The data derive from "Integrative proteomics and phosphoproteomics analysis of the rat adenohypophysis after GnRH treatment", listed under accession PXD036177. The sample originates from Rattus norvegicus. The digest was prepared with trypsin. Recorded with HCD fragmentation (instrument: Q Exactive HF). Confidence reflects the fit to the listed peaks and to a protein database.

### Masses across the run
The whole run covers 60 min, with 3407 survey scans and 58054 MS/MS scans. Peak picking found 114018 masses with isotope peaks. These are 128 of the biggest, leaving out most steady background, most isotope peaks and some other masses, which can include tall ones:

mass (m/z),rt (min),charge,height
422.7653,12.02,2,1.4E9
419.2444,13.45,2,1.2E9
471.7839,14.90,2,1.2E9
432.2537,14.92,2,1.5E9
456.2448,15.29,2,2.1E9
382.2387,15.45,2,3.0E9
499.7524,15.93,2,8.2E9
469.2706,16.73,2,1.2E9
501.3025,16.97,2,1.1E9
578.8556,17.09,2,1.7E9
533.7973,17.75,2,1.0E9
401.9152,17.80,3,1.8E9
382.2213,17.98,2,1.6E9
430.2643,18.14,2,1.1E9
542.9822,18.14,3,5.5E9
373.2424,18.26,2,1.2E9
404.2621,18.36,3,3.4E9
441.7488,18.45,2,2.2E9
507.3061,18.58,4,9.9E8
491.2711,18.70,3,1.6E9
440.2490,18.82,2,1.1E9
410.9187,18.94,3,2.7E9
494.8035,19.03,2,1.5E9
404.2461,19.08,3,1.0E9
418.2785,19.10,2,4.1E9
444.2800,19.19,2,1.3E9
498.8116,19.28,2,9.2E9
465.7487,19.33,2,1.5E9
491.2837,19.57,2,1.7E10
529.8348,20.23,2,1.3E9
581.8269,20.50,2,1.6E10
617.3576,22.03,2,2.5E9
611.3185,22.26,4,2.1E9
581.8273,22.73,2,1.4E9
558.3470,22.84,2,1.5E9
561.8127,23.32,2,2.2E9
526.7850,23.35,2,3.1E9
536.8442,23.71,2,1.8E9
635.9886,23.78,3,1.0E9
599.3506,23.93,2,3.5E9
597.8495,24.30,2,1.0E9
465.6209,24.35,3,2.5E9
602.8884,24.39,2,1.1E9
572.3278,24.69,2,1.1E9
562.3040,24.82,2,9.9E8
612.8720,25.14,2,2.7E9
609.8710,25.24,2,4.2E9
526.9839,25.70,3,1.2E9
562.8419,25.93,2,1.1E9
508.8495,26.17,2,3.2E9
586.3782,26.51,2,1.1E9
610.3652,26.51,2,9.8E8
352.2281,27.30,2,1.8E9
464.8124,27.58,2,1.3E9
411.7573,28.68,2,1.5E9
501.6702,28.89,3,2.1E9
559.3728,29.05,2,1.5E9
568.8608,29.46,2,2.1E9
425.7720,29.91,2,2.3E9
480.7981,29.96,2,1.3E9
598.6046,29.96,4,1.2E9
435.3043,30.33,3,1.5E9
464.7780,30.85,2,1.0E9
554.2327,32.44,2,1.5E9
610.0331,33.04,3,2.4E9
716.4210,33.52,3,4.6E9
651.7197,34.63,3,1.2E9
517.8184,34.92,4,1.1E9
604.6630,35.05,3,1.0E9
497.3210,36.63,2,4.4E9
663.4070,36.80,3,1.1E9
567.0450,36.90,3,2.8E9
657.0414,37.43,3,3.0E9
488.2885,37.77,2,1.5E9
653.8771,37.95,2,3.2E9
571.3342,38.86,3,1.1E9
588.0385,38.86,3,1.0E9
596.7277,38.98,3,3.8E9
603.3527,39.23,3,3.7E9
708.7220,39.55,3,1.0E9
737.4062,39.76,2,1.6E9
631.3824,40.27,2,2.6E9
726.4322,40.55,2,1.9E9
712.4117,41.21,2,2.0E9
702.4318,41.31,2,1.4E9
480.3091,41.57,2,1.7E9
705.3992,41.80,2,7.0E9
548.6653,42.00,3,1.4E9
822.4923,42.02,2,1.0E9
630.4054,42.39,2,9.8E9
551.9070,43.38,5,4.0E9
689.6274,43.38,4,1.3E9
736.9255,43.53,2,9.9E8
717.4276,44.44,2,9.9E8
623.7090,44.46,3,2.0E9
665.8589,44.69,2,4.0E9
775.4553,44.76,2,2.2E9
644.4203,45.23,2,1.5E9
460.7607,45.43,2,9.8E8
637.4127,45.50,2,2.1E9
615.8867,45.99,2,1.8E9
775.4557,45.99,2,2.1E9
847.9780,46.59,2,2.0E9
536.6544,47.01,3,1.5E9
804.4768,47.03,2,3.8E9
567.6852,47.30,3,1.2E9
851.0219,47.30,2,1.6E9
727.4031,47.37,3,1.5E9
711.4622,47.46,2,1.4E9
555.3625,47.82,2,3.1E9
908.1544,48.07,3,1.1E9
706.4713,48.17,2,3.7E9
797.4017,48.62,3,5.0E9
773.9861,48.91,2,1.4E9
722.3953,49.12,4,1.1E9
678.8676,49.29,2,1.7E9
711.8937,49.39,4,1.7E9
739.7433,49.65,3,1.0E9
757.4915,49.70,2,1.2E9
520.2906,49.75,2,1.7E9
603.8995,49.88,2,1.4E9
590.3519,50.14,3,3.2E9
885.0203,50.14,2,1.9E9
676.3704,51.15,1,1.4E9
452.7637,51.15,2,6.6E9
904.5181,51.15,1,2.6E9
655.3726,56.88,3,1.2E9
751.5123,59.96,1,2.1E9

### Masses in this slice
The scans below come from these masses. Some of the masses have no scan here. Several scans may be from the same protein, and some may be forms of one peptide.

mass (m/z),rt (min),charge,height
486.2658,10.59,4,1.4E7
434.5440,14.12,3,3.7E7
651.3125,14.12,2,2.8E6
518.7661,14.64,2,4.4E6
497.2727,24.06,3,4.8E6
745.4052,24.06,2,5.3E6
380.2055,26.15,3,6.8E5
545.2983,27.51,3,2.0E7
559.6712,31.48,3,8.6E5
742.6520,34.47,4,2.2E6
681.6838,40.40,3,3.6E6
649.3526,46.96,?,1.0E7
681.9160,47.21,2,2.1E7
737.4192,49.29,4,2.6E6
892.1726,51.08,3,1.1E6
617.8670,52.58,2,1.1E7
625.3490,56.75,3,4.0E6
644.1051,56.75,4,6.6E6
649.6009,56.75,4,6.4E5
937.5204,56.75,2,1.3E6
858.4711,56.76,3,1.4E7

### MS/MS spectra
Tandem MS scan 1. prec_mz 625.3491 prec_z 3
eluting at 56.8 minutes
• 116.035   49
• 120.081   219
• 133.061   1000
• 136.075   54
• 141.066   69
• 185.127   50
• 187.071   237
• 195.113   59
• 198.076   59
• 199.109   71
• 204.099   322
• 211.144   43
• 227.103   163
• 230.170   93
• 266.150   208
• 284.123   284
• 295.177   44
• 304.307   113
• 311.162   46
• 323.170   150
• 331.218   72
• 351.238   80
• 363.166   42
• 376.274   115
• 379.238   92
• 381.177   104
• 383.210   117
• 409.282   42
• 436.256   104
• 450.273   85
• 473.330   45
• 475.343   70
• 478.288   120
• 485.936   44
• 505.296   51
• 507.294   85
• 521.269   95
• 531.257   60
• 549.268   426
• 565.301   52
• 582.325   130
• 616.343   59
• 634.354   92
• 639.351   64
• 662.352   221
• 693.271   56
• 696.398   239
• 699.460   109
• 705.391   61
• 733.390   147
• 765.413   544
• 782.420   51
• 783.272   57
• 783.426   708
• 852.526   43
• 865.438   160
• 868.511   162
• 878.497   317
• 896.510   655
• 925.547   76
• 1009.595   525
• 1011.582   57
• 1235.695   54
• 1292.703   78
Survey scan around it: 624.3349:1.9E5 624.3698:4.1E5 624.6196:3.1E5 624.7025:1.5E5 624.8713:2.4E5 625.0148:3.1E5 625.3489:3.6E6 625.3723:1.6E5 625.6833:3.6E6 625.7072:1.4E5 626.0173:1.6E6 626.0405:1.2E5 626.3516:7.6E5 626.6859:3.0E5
Candidate: [TMT6plex]-TFFASLLPEGPPALAN 99%
From: Homocysteine inducible ER protein with ubiquitin like domain 1 (Herpud1, A0A8I6B3C5)
Identified fragments:
m/z 133.06: y1
m/z 783.43: b5
m/z 896.51: b6
m/z 765.41: b5-H2O
m/z 1009.60: b7
m/z 549.27: internal-PEGPPA
m/z 204.10: y2
m/z 878.50: b6-H2O
m/z 284.12: internal-PEG
m/z 696.40: b4
m/z 187.07: y2-NH3
m/z 120.08: F immonium
m/z 266.15: internal-PPA
m/z 227.10: internal-PE
m/z 868.51: a6
m/z 865.44: y9
m/z 323.17: internal-GPPA
m/z 582.33: y6
m/z 478.29: b2
m/z 381.18: internal-PEGP
m/z 230.17: whole tag
m/z 379.24: internal-PPAL
m/z 450.27: internal-PPALA
m/z 1292.70: b10
m/z 331.22: b1
m/z 199.11: internal-PE-CO
m/z 639.35: y7
m/z 195.11: internal-PP
m/z 1235.70: b9
m/z 565.30: y6-NH3
m/z 185.13: internal-AL
m/z 116.04: y1-NH3
m/z 211.14: internal-LP

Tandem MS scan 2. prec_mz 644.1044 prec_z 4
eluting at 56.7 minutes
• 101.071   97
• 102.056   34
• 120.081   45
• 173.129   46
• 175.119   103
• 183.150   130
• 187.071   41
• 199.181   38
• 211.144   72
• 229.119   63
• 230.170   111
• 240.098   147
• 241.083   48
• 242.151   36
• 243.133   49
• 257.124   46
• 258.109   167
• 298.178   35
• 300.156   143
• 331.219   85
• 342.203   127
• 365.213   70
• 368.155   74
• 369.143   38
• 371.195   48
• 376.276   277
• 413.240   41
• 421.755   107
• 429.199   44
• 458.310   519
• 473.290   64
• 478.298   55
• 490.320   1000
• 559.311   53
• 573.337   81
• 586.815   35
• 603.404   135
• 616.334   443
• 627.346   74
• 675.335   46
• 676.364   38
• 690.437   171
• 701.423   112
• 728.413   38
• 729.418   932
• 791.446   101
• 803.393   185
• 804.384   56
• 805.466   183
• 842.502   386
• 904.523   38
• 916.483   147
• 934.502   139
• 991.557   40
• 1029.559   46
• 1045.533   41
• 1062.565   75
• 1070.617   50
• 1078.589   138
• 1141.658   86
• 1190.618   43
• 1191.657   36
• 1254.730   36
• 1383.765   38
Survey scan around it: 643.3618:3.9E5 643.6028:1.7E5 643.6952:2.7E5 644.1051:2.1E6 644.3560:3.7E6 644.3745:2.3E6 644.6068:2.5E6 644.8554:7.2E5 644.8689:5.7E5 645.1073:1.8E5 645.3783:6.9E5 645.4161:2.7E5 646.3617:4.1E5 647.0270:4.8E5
Candidate: [TMT6plex]-TPMGIILDALEQQEDSINK[TMT6plex] 99%
From: PRA1 family protein 3 (Arl6ip5, Q9ES40)
Identified fragments:
m/z 490.32: y2
m/z 729.42: b5
m/z 616.33: b4
m/z 842.50: b6
m/z 376.28: y1
m/z 805.47: y5
m/z 690.44: y4
m/z 258.11: internal-EQ
m/z 240.10: internal-EQ-H2O
m/z 300.16: internal-LDA
m/z 934.50: y6
m/z 603.40: y3
m/z 342.20: internal-ILD
m/z 701.42: a5
m/z 230.17: whole tag
m/z 101.07: Q immonium
m/z 1141.66: b9
m/z 331.22: b1
m/z 1062.57: y7
m/z 473.29: y2-NH3
m/z 229.12: internal-LD
m/z 559.31: b3
m/z 1070.62: b8
m/z 243.13: internal-LE
m/z 371.20: internal-LEQ
m/z 257.12: internal-QQ
m/z 429.20: internal-DALE
m/z 1190.62: y8
m/z 413.24: internal-ILDA
m/z 1045.53: y7-NH3
m/z 187.07: internal-DA
m/z 1383.77: b11
m/z 1254.73: b10
m/z 586.82: y8-H2O²⁺
m/z 102.06: E immonium

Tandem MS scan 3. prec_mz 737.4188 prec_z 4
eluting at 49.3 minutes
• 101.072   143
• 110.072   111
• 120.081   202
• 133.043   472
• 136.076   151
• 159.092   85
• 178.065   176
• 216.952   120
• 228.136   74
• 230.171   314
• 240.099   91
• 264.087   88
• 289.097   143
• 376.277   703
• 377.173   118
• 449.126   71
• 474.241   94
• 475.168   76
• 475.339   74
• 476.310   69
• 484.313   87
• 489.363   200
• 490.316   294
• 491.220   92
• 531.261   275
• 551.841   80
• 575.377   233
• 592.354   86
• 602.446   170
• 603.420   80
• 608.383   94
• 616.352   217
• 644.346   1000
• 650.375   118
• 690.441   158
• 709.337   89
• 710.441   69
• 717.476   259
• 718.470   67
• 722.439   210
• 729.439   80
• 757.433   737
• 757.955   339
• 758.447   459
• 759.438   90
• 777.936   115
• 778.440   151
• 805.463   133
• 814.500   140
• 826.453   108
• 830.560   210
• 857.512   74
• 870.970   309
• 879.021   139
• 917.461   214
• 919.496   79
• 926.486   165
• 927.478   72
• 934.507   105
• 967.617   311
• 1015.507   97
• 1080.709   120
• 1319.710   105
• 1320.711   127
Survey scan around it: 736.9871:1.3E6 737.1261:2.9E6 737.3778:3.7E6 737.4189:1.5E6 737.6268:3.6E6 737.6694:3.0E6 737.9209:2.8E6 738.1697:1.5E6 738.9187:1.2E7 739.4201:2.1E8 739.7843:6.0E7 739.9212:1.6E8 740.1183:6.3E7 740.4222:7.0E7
Against scan 2, the neutral mass is about 373.26 Da heavier. Recurring here: that scan's y1, y2, y4, y5 and y6.
Candidate: [TMT6plex]-K[TMT6plex]TPM[Oxidation]GIILDALEQQEDSINK[TMT6plex] 99%
From: PRA1 family protein 3 (Arl6ip5, Q9ES40)
Identified fragments:
m/z 376.28: y1
m/z 757.96: b10²⁺
m/z 230.17: whole tag
m/z 490.32: y2
m/z 722.44: b9²⁺
m/z 690.44: y4
m/z 101.07: Q immonium
m/z 814.50: b11²⁺
m/z 879.02: b12²⁺
m/z 805.46: y5
m/z 934.51: y6
m/z 608.38: b7²⁺
m/z 551.84: b6²⁺
Looks chimeric with: [TMT6plex]-EDGILC[Carbamidomethyl]C[Carbamidomethyl]QGEC[Carbamidomethyl]QWLHLDLIK[TMT6plex] (4+), giving b2 474.24, y2 489.36, b3 531.26, y3 602.45, b4 644.35, y4 717.48, b5 757.43, y5 830.56, b6 917.46, y6 967.62

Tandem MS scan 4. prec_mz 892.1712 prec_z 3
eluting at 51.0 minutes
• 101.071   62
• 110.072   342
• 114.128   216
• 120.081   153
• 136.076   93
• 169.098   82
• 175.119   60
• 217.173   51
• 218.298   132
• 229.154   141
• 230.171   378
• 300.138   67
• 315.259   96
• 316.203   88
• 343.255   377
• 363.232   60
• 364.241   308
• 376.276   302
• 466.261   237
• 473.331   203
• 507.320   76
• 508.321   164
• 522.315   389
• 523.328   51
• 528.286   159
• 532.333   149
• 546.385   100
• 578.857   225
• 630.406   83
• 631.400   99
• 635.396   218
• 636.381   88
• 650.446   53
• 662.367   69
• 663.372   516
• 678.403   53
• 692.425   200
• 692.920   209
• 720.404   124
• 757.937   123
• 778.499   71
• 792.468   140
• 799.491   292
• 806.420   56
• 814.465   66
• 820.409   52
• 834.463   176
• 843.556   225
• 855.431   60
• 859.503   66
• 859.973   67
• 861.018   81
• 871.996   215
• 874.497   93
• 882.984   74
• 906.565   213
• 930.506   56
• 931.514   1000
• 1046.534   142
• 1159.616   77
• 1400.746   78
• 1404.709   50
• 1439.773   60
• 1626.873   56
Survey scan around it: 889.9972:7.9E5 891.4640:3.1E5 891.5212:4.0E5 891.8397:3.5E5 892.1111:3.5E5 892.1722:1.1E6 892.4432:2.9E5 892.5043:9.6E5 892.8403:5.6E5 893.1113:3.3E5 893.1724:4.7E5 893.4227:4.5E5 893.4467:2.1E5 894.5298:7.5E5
Candidate: [TMT6plex]-LPPIQQHILNMLDPPTEMK[TMT6plex] as its M+1 isotope 99%
From: X-ray repair cross complementing 5 (Xrcc5, A0ABK0LB79)
Identified fragments:
m/z 931.51: y6
m/z 522.32: b7²⁺
m/z 230.17: whole tag
m/z 343.26: b1
m/z 110.07: H immonium
m/z 376.28: y1
m/z 466.26: y6²⁺
m/z 578.86: b8²⁺
m/z 635.40: b9²⁺
m/z 872.00: b13²⁺
m/z 906.57: b6
m/z 692.92: b10²⁺ iso1
m/z 692.43: b10²⁺
m/z 834.46: y5
m/z 508.32: y2 iso1
m/z 1046.53: y7
m/z 757.94: b11²⁺
m/z 315.26: a1
m/z 1159.62: y8
m/z 507.32: y2
m/z 778.50: b5
m/z 101.07: Q immonium
m/z 650.45: b4
m/z 1404.71: y10

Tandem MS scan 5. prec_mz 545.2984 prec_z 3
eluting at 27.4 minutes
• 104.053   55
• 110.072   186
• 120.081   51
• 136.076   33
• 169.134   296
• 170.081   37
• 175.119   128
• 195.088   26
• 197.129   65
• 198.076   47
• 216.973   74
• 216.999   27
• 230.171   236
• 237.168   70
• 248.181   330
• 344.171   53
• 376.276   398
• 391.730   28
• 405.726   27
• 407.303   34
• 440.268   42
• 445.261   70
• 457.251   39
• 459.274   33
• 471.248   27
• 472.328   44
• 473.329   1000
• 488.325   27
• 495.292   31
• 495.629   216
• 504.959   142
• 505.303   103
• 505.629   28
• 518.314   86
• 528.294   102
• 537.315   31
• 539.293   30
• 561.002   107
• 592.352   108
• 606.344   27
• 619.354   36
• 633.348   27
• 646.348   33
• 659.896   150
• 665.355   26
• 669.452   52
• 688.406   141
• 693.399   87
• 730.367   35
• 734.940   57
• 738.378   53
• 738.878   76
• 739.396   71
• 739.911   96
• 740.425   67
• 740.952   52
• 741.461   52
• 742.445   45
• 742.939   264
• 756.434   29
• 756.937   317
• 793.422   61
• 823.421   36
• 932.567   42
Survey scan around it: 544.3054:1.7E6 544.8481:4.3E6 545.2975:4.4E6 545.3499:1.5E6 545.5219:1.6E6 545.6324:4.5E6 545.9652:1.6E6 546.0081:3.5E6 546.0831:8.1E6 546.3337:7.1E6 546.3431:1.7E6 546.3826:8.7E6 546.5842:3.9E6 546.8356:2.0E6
Candidate: [TMT6plex]-RYGGFMTSEK[TMT6plex] 90%
From: Pro-opiomelanocortin (Pomc, P01194)
Identified fragments:
m/z 376.28: y1
m/z 230.17: whole tag
m/z 592.35: y3
m/z 693.40: y4
m/z 793.42: b5-NH3
m/z 104.05: M immonium
m/z 120.08: F immonium
m/z 136.08: Y immonium
m/z 646.35: b4-NH3
m/z 539.29: prec-H2O³⁺
m/z 471.25: b6²⁺
m/z 405.73: b5²⁺

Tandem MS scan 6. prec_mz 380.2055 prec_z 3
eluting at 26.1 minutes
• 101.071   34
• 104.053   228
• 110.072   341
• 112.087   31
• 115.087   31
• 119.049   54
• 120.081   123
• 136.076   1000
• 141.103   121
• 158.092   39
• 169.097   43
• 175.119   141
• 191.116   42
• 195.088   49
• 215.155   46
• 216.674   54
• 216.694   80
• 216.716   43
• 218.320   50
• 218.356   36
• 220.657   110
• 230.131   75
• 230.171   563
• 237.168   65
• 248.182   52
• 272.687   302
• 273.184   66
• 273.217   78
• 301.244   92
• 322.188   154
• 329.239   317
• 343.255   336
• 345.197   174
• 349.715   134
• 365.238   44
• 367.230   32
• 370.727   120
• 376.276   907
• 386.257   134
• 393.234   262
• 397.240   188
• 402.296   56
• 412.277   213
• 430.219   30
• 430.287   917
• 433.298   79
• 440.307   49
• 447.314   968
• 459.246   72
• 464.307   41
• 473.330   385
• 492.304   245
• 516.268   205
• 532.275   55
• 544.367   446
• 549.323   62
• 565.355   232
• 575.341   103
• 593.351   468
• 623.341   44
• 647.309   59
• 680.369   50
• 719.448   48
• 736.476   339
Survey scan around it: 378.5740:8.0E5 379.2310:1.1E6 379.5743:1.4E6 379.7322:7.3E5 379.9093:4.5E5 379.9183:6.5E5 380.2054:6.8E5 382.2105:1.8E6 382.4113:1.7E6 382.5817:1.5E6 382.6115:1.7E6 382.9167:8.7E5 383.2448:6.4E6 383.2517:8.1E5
Candidate: [TMT6plex]-YVMGHFR 99%
From: Pro-opiomelanocortin (Pomc, P01194)
Identified fragments:
m/z 136.08: Y immonium
m/z 230.17: whole tag
m/z 110.07: H immonium
m/z 393.23: b1
m/z 492.30: b2
m/z 104.05: M immonium
m/z 516.27: y4
m/z 322.19: y2
m/z 175.12: y1
m/z 120.08: F immonium
m/z 459.25: y3
m/z 647.31: y5
m/z 680.37: b4
m/z 623.34: b3
m/z 365.24: a1
m/z 464.31: a2
m/z 158.09: y1-NH3
m/z 112.09: R-NH3 immonium

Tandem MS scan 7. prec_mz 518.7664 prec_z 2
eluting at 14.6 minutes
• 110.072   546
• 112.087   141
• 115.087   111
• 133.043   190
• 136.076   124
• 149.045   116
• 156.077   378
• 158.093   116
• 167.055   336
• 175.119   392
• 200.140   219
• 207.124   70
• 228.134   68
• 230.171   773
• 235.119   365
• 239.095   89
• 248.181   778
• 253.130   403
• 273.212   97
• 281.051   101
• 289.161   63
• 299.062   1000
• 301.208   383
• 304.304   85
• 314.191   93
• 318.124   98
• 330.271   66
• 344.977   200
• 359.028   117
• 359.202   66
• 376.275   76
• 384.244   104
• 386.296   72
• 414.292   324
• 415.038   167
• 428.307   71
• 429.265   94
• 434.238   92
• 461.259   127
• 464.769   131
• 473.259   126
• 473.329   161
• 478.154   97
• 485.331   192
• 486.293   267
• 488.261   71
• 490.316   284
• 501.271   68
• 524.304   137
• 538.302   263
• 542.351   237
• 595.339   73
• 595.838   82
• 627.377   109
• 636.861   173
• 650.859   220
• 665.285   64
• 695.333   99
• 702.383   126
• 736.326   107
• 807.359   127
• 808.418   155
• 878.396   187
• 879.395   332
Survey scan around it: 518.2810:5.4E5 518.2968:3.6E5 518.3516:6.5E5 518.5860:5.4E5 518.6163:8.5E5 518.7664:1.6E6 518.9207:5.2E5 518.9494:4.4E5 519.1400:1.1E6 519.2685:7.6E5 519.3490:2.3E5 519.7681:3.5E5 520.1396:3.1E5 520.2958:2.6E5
Candidate: [TMT6plex]-AAGLC[Carbamidomethyl]C[Carbamidomethyl]R 90%
From: Tyrosine-protein kinase Fyn (Fyn, Q62844)
Identified fragments:
m/z 230.17: whole tag
m/z 175.12: y1
m/z 301.21: b1
m/z 542.35: b4
m/z 133.04: C(cam) immonium
m/z 112.09: R-NH3 immonium
m/z 702.38: b5
m/z 158.09: y1-NH3
m/z 736.33: y6
m/z 318.12: y2-NH3
m/z 478.15: y3-NH3
m/z 273.21: a1
m/z 429.27: b3
m/z 665.29: y5

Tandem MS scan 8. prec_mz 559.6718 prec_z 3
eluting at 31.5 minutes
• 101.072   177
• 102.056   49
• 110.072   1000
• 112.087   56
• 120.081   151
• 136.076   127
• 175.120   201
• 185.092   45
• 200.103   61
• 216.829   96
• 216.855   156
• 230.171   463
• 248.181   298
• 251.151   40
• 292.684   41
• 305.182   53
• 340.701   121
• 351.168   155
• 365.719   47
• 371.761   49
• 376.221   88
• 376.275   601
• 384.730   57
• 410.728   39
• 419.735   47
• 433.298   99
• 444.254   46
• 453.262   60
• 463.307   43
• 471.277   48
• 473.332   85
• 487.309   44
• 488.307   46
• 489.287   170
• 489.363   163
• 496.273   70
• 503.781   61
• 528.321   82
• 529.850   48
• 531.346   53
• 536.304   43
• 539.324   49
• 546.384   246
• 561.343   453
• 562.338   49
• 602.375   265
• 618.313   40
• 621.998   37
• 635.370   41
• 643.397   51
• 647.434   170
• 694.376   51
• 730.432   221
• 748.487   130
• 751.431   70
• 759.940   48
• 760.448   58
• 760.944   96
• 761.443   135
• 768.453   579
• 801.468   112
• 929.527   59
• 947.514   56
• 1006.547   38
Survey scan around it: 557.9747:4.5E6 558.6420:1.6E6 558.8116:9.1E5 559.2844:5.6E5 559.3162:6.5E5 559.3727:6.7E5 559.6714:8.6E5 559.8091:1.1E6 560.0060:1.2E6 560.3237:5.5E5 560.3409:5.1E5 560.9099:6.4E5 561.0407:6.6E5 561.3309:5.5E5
Candidate: [TMT6plex]-ATSLQAQTTGLK[TMT6plex] 99%
From: Protein-lysine N-methyltransferase SMYD4 (Smyd4, D4AEC7)
Identified fragments:
m/z 376.28: y1
m/z 230.17: whole tag
m/z 602.38: b4
m/z 546.38: y3
m/z 730.43: b5
m/z 101.07: Q immonium
m/z 647.43: y4
m/z 489.29: b3
m/z 489.36: y2
m/z 748.49: y5
m/z 801.47: b6
m/z 929.53: b7
m/z 471.28: b3-H2O

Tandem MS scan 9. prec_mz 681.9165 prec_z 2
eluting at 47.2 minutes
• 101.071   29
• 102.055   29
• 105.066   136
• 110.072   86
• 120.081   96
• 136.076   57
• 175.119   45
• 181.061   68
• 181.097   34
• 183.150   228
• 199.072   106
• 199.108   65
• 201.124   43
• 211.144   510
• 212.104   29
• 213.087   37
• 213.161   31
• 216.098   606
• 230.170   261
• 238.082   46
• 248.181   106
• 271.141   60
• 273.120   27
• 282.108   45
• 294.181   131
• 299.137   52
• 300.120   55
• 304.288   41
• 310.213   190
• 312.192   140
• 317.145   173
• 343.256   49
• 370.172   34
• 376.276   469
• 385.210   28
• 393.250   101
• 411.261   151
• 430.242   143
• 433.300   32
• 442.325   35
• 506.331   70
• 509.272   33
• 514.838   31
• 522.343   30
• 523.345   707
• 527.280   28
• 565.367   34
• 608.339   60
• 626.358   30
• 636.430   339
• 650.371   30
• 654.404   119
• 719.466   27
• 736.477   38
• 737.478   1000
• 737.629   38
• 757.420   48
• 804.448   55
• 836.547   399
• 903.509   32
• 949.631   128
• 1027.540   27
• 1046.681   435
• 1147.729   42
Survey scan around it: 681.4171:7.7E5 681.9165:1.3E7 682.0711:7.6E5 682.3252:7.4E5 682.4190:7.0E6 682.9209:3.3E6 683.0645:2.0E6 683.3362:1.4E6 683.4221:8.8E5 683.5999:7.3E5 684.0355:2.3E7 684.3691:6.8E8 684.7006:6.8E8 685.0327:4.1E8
Candidate: SQTPLVTLFK[TMT6plex] 99%
From: Pro-opiomelanocortin (Pomc, P01194)
Identified fragments:
m/z 737.48: y4
m/z 523.35: y2
m/z 216.10: b2
m/z 211.14: internal-PL
m/z 376.28: y1
m/z 1046.68: y7
m/z 836.55: y5
m/z 636.43: y3
m/z 230.17: whole tag
m/z 183.15: internal-PL-CO
m/z 310.21: internal-PLV
m/z 317.15: b3
m/z 411.26: internal-TPLV
m/z 312.19: internal-TPL
m/z 294.18: internal-TPL-H2O
m/z 949.63: y6
m/z 199.07: b2-NH3
m/z 120.08: F immonium
m/z 199.11: internal-TP
m/z 608.34: b6-H2O
m/z 300.12: b3-NH3
m/z 299.14: b3-H2O
m/z 201.12: internal-VT
m/z 1147.73: y8
m/z 565.37: y8-H2O²⁺
m/z 181.10: internal-TP-H2O
m/z 509.27: b5-H2O
m/z 213.16: internal-LV
m/z 514.84: y7-H2O²⁺
m/z 626.36: b6
m/z 101.07: Q immonium
m/z 527.28: b5
m/z 719.47: y4-H2O

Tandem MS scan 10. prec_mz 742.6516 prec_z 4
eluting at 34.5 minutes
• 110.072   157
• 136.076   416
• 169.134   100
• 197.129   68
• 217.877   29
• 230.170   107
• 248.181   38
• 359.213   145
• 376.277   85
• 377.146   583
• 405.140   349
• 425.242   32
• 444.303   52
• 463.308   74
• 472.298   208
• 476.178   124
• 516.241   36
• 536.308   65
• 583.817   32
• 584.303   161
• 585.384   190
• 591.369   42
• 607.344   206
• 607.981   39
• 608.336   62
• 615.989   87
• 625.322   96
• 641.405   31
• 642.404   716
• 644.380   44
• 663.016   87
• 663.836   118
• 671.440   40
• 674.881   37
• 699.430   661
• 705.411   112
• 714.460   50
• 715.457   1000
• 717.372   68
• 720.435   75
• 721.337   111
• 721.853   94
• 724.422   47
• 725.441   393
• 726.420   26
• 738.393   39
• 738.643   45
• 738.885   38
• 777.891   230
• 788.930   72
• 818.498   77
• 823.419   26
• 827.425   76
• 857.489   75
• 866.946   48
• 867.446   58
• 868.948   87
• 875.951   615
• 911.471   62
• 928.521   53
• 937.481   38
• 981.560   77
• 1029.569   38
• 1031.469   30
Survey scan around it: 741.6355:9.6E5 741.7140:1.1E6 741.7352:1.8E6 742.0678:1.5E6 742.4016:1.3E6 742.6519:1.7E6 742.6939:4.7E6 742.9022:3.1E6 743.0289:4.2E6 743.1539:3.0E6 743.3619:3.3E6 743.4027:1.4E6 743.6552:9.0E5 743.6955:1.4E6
Candidate: [TMT6plex]-YK[TMT6plex]PVC[Carbamidomethyl]NQVEC[Carbamidomethyl]HLYLNQSK[TMT6plex] 99%
From: 3-alpha-hydroxysteroid dehydrogenase (Akr1c9, P23457)
Identified fragments:
m/z 136.08: Y immonium
m/z 607.34: y8-H2O²⁺
m/z 110.07: H immonium
m/z 705.41: y4
m/z 230.17: whole tag
m/z 625.32: b11³⁺
m/z 868.95: b10²⁺
m/z 663.02: b12³⁺
m/z 376.28: y1
m/z 981.56: y6
m/z 818.50: y5
m/z 463.31: y2
m/z 788.93: b9²⁺
m/z 717.37: b13³⁺
m/z 738.64: prec-NH3⁴⁺ iso1
m/z 591.37: y3
m/z 738.39: prec-NH3⁴⁺
m/z 937.48: b11²⁺
m/z 674.88: b7²⁺

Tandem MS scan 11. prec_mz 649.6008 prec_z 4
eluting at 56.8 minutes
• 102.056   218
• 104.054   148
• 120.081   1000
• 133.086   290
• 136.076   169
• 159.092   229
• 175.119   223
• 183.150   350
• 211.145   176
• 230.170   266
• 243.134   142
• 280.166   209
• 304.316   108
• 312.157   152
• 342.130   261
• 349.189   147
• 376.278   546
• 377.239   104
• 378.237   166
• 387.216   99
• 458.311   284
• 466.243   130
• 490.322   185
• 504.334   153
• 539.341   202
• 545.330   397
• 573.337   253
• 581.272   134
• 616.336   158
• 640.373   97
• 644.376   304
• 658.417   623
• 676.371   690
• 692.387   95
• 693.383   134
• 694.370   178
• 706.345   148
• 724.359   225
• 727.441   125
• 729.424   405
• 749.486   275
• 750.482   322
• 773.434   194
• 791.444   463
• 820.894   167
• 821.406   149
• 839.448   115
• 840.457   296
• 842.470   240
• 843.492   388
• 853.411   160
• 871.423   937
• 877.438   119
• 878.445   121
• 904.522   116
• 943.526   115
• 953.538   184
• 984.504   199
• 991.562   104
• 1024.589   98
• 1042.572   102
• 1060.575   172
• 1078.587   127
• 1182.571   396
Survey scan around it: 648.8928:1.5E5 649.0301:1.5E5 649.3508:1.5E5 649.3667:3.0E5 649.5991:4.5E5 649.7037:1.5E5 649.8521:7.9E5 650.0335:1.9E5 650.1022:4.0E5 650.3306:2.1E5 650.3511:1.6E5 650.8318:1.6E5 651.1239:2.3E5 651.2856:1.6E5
Candidate: [TMT6plex]-TPMGIILDALEQQEDSINK[TMT6plex] + a sodium ion in place of a proton (+21.982 Da) (site open) 40%
From: PRA1 family protein 3 (Arl6ip5, Q9ES40), if the peptide is right
Identified fragments:
m/z 376.28: y1
m/z 729.42: b5
m/z 230.17: whole tag
m/z 102.06: E immonium
m/z 490.32: y2
m/z 820.89: y12²⁺
m/z 616.34: b4
m/z 104.05: M immonium
m/z 877.44: y13²⁺

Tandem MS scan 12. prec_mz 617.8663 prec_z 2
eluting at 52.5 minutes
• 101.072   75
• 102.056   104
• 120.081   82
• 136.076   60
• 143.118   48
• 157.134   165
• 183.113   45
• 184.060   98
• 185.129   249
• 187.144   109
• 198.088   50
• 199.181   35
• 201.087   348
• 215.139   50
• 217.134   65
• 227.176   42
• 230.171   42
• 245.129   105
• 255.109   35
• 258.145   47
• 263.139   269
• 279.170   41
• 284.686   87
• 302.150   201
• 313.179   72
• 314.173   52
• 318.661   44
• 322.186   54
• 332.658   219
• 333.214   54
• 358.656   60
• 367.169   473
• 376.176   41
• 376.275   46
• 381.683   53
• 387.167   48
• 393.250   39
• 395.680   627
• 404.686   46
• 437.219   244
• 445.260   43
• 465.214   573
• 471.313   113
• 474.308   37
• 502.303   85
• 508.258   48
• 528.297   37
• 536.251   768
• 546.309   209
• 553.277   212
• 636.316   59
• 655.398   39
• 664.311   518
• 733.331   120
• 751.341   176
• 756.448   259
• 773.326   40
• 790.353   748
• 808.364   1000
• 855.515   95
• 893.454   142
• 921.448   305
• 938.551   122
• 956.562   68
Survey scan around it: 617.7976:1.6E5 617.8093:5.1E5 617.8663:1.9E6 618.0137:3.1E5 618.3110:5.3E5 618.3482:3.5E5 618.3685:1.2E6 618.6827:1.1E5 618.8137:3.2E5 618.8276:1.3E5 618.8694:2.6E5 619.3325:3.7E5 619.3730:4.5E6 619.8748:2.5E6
Candidate: [TMT6plex]-SQTPLVTLF 70%
From: Pro-opiomelanocortin (Pomc, P01194), if the peptide is right
Identified fragments:
m/z 756.45: b5
m/z 546.31: b3
m/z 938.55: b7-H2O
m/z 855.52: b6
m/z 120.08: F immonium
m/z 101.07: Q immonium
m/z 956.56: b7
m/z 445.26: b2
m/z 230.17: whole tag
m/z 279.17: y2
m/z 528.30: b3-H2O

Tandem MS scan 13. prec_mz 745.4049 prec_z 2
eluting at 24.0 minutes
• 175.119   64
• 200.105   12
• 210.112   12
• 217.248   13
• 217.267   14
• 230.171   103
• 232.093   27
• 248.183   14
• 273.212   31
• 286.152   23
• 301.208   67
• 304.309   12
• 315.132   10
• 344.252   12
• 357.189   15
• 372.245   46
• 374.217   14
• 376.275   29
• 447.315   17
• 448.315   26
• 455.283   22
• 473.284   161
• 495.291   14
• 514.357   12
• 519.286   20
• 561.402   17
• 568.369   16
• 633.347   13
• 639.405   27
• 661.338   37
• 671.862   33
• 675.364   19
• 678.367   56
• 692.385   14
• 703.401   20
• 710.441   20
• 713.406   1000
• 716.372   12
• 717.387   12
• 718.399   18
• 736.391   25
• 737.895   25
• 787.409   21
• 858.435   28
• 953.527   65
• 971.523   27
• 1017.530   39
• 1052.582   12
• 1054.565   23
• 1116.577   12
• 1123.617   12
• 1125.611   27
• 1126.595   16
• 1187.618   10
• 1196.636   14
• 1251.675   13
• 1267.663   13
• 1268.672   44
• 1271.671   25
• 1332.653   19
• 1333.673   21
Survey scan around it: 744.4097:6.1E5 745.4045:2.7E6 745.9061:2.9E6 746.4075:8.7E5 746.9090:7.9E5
Candidate: [TMT6plex]-AAM[Oxidation]LAAQDVAQR 99%
From: Small ribosomal subunit protein uS11 (Rps14, P13471)
Identified fragments:
m/z 713.41: prec-CH4SO²⁺
m/z 473.28: y4
m/z 230.17: whole tag
m/z 301.21: b1
m/z 953.53: y9-H2O
m/z 175.12: y1
m/z 372.25: b2
m/z 1017.53: b8
m/z 273.21: a1
m/z 858.44: y8
m/z 639.41: b5-CH4SO
m/z 971.52: y9
m/z 736.39: prec-H2O²⁺
m/z 1054.57: y10-CH4SO
m/z 286.15: y2-NH3
m/z 455.28: b3-CH4SO
m/z 787.41: y7
m/z 703.40: b5
m/z 519.29: b3
m/z 710.44: b6-CH4SO
m/z 568.37: b4-CH4SO
m/z 357.19: y3-NH3
m/z 374.22: y3
m/z 716.37: y6
m/z 1116.58: b9
m/z 344.25: a2
m/z 1187.62: b10
m/z 315.13: internal-AQD

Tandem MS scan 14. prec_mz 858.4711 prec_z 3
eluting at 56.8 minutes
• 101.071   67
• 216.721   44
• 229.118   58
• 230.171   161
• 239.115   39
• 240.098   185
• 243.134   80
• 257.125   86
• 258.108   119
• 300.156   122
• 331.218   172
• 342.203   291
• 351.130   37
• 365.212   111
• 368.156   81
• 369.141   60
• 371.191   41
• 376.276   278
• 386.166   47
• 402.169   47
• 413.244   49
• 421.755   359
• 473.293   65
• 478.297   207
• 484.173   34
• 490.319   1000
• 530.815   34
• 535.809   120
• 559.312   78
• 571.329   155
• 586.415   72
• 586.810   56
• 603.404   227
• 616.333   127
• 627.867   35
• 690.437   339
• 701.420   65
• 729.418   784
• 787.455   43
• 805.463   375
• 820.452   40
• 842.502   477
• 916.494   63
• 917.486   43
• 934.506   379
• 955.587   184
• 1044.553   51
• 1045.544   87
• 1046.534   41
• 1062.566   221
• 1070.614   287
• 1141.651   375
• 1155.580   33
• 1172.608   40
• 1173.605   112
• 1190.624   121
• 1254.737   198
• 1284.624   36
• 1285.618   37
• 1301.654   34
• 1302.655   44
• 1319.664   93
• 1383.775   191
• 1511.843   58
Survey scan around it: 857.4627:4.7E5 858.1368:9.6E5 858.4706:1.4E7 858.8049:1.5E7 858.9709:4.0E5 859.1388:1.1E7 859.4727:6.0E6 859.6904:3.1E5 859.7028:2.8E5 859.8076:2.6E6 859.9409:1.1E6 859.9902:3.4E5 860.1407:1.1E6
Same neutral mass as scan 2, at another charge and at about the same time. Shared peaks include scan 2's y1, y2, y3, y4, y5, y6, y7 and y8.
Candidate: [TMT6plex]-TPMGIILDALEQQEDSINK[TMT6plex] 99%
From: PRA1 family protein 3 (Arl6ip5, Q9ES40)
Identified fragments:
m/z 490.32: y2
m/z 729.42: b5
m/z 842.50: b6
m/z 934.51: y6
m/z 1141.65: b9
m/z 805.46: y5
m/z 690.44: y4
m/z 342.20: internal-ILD
m/z 1070.61: b8
m/z 376.28: y1
m/z 603.40: y3
m/z 1062.57: y7
m/z 1254.74: b10
m/z 1383.78: b11
m/z 240.10: internal-EQ-H2O
m/z 955.59: b7
m/z 331.22: b1
m/z 230.17: whole tag
m/z 616.33: b4
m/z 300.16: internal-LDA
m/z 1190.62: y8
m/z 258.11: internal-EQ
m/z 1173.61: y8-NH3
m/z 1319.66: y9
m/z 1045.54: y7-NH3
m/z 257.13: internal-QQ
m/z 368.16: internal-EQQ-H2O
m/z 243.13: internal-LE
m/z 559.31: b3
m/z 101.07: Q immonium
m/z 473.29: y2-NH3
m/z 701.42: a5
m/z 916.49: y6-H2O
m/z 1511.84: b12
m/z 229.12: internal-LD
m/z 586.81: y8-H2O²⁺
m/z 1044.55: y7-H2O
m/z 386.17: internal-EQQ
m/z 1302.66: y9-H2O iso1
m/z 787.46: y5-H2O
m/z 917.49: y6-NH3
m/z 371.19: internal-LEQ
m/z 1172.61: y8-H2O
m/z 1301.65: y9-H2O

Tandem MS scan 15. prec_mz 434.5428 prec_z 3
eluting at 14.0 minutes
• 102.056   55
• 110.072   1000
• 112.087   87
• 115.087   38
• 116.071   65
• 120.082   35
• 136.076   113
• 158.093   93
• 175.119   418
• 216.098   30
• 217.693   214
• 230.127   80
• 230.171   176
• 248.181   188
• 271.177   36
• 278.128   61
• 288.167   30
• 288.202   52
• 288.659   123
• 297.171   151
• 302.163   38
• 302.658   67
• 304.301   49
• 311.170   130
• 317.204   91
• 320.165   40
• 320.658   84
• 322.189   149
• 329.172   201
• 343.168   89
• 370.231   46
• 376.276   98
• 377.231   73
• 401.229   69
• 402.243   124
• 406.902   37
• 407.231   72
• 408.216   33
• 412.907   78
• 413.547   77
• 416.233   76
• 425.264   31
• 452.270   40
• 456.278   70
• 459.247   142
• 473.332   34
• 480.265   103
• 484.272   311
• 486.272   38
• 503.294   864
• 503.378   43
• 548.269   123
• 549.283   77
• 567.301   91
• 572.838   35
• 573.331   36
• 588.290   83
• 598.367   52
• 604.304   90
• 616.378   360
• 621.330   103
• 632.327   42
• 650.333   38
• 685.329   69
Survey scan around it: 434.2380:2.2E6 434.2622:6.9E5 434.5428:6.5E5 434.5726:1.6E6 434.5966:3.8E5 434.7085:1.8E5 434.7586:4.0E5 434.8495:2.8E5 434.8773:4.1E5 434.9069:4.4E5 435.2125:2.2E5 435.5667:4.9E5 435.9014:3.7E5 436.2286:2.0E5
Candidate: [TMT6plex]-SYSM[Oxidation]EHFR 99%
From: Pro-opiomelanocortin (Pomc, P01194)
Identified fragments:
m/z 110.07: H immonium
m/z 175.12: y1
m/z 230.17: whole tag
m/z 322.19: y2
m/z 459.25: y3
m/z 136.08: Y immonium
m/z 480.27: b2
m/z 158.09: y1-NH3
m/z 567.30: b3
m/z 317.20: b1
m/z 112.09: R-NH3 immonium
m/z 588.29: y4
m/z 230.13: y3²⁺
m/z 549.28: b3-H2O
m/z 102.06: E immonium
m/z 452.27: a2
m/z 650.33: b4-CH4SO
m/z 120.08: F immonium
Looks chimeric with: [TMT6plex]-M[Oxidation]GNHLTNLR (3+), giving y2 288.20, y3 402.24, y4 503.29, b3 548.27, y5 616.38, b4 685.33

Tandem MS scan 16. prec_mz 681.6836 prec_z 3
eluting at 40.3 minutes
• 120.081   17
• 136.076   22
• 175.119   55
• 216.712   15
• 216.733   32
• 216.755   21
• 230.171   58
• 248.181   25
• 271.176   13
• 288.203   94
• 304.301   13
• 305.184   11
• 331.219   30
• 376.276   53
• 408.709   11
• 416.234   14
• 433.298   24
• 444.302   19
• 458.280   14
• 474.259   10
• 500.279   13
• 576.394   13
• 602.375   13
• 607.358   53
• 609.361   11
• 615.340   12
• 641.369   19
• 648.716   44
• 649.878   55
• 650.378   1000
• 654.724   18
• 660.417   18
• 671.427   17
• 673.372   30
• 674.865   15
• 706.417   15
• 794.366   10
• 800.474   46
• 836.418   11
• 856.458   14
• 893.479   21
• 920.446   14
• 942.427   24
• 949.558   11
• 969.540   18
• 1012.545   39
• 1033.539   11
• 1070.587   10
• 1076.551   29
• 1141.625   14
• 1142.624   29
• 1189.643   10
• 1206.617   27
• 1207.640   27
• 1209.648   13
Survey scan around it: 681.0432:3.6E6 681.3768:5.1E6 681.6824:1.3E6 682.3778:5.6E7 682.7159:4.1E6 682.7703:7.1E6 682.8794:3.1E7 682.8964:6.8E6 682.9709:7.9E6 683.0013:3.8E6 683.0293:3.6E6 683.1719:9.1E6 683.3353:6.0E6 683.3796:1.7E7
Candidate: [TMT6plex]-DIPNM[Oxidation]FM[Oxidation]DSAGGLGK[TMT6plex] 90%
From: Erlin-2 (Erlin2, B5DEH2)
Identified fragments:
m/z 230.17: whole tag
m/z 376.28: y1
m/z 800.47: y7-H2O
m/z 433.30: y2
m/z 660.42: y5
m/z 120.08: F immonium
m/z 458.28: b2
Looks chimeric with: [TMT6plex]-TLGGLEM[Oxidation]ELR (2+), giving y1 175.12, y2 288.20, b2 444.30, b5 671.43, y8 920.45, y9 1033.54, b8 1076.55

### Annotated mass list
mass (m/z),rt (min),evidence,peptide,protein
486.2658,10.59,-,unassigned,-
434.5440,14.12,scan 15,[TMT6plex]-SYSM[Oxidation]EHFR,Pomc
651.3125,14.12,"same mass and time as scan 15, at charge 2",[TMT6plex]-SYSM[Oxidation]EHFR,Pomc
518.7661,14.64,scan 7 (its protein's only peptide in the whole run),[TMT6plex]-AAGLC[Carbamidomethyl]C[Carbamidomethyl]R,Fyn (rests on one peptide)
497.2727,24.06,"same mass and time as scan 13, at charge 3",[TMT6plex]-AAM[Oxidation]LAAQDVAQR,Rps14
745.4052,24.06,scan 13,[TMT6plex]-AAM[Oxidation]LAAQDVAQR,Rps14
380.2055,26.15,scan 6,[TMT6plex]-YVMGHFR,Pomc
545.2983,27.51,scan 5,[TMT6plex]-RYGGFMTSEK[TMT6plex],Pomc
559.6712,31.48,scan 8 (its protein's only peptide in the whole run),[TMT6plex]-ATSLQAQTTGLK[TMT6plex],Smyd4 (rests on one peptide)
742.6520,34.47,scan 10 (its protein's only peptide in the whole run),[TMT6plex]-YK[TMT6plex]PVC[Carbamidomethyl]NQVEC[Carbamidomethyl]HLYLNQSK[TMT6plex],Akr1c9 (rests on one peptide)
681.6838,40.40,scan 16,[TMT6plex]-DIPNM[Oxidation]FM[Oxidation]DSAGGLGK[TMT6plex],Erlin2
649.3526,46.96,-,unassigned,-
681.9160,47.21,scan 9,SQTPLVTLFK[TMT6plex],Pomc
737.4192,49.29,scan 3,[TMT6plex]-K[TMT6plex]TPM[Oxidation]GIILDALEQQEDSINK[TMT6plex],Arl6ip5
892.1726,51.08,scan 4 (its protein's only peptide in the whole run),[TMT6plex]-LPPIQQHILNMLDPPTEMK[TMT6plex] as its M+1 isotope,Xrcc5 (rests on one peptide)
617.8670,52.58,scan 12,[TMT6plex]-SQTPLVTLF (uncertain),"Pomc, if the peptide is right"
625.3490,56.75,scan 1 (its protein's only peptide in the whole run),[TMT6plex]-TFFASLLPEGPPALAN,Herpud1 (rests on one peptide)
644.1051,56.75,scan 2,[TMT6plex]-TPMGIILDALEQQEDSINK[TMT6plex],Arl6ip5
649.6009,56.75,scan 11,[TMT6plex]-TPMGIILDALEQQEDSINK[TMT6plex] with a sodium ion in place of a proton (+21.982 Da); the site is not settled (only a guess),"Arl6ip5, if the peptide is right"
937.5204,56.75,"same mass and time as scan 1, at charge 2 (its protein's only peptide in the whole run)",[TMT6plex]-TFFASLLPEGPPALAN,Herpud1 (rests on one peptide)
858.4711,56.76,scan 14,[TMT6plex]-TPMGIILDALEQQEDSINK[TMT6plex],Arl6ip5

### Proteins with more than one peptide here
- Scans 2, 3 and 14: 2 peptides of PRA1 family protein 3 (Arl6ip5, Q9ES40). These scans cover residues 159-178 of its 188 residues. Scan 11 may belong here too.
- Scans 5, 6, 9 and 15: 4 peptides of Pro-opiomelanocortin (Pomc, P01194). These scans cover residues 77-83, 124-131 and 204-223 of its 235 residues. Scan 12 may belong here too.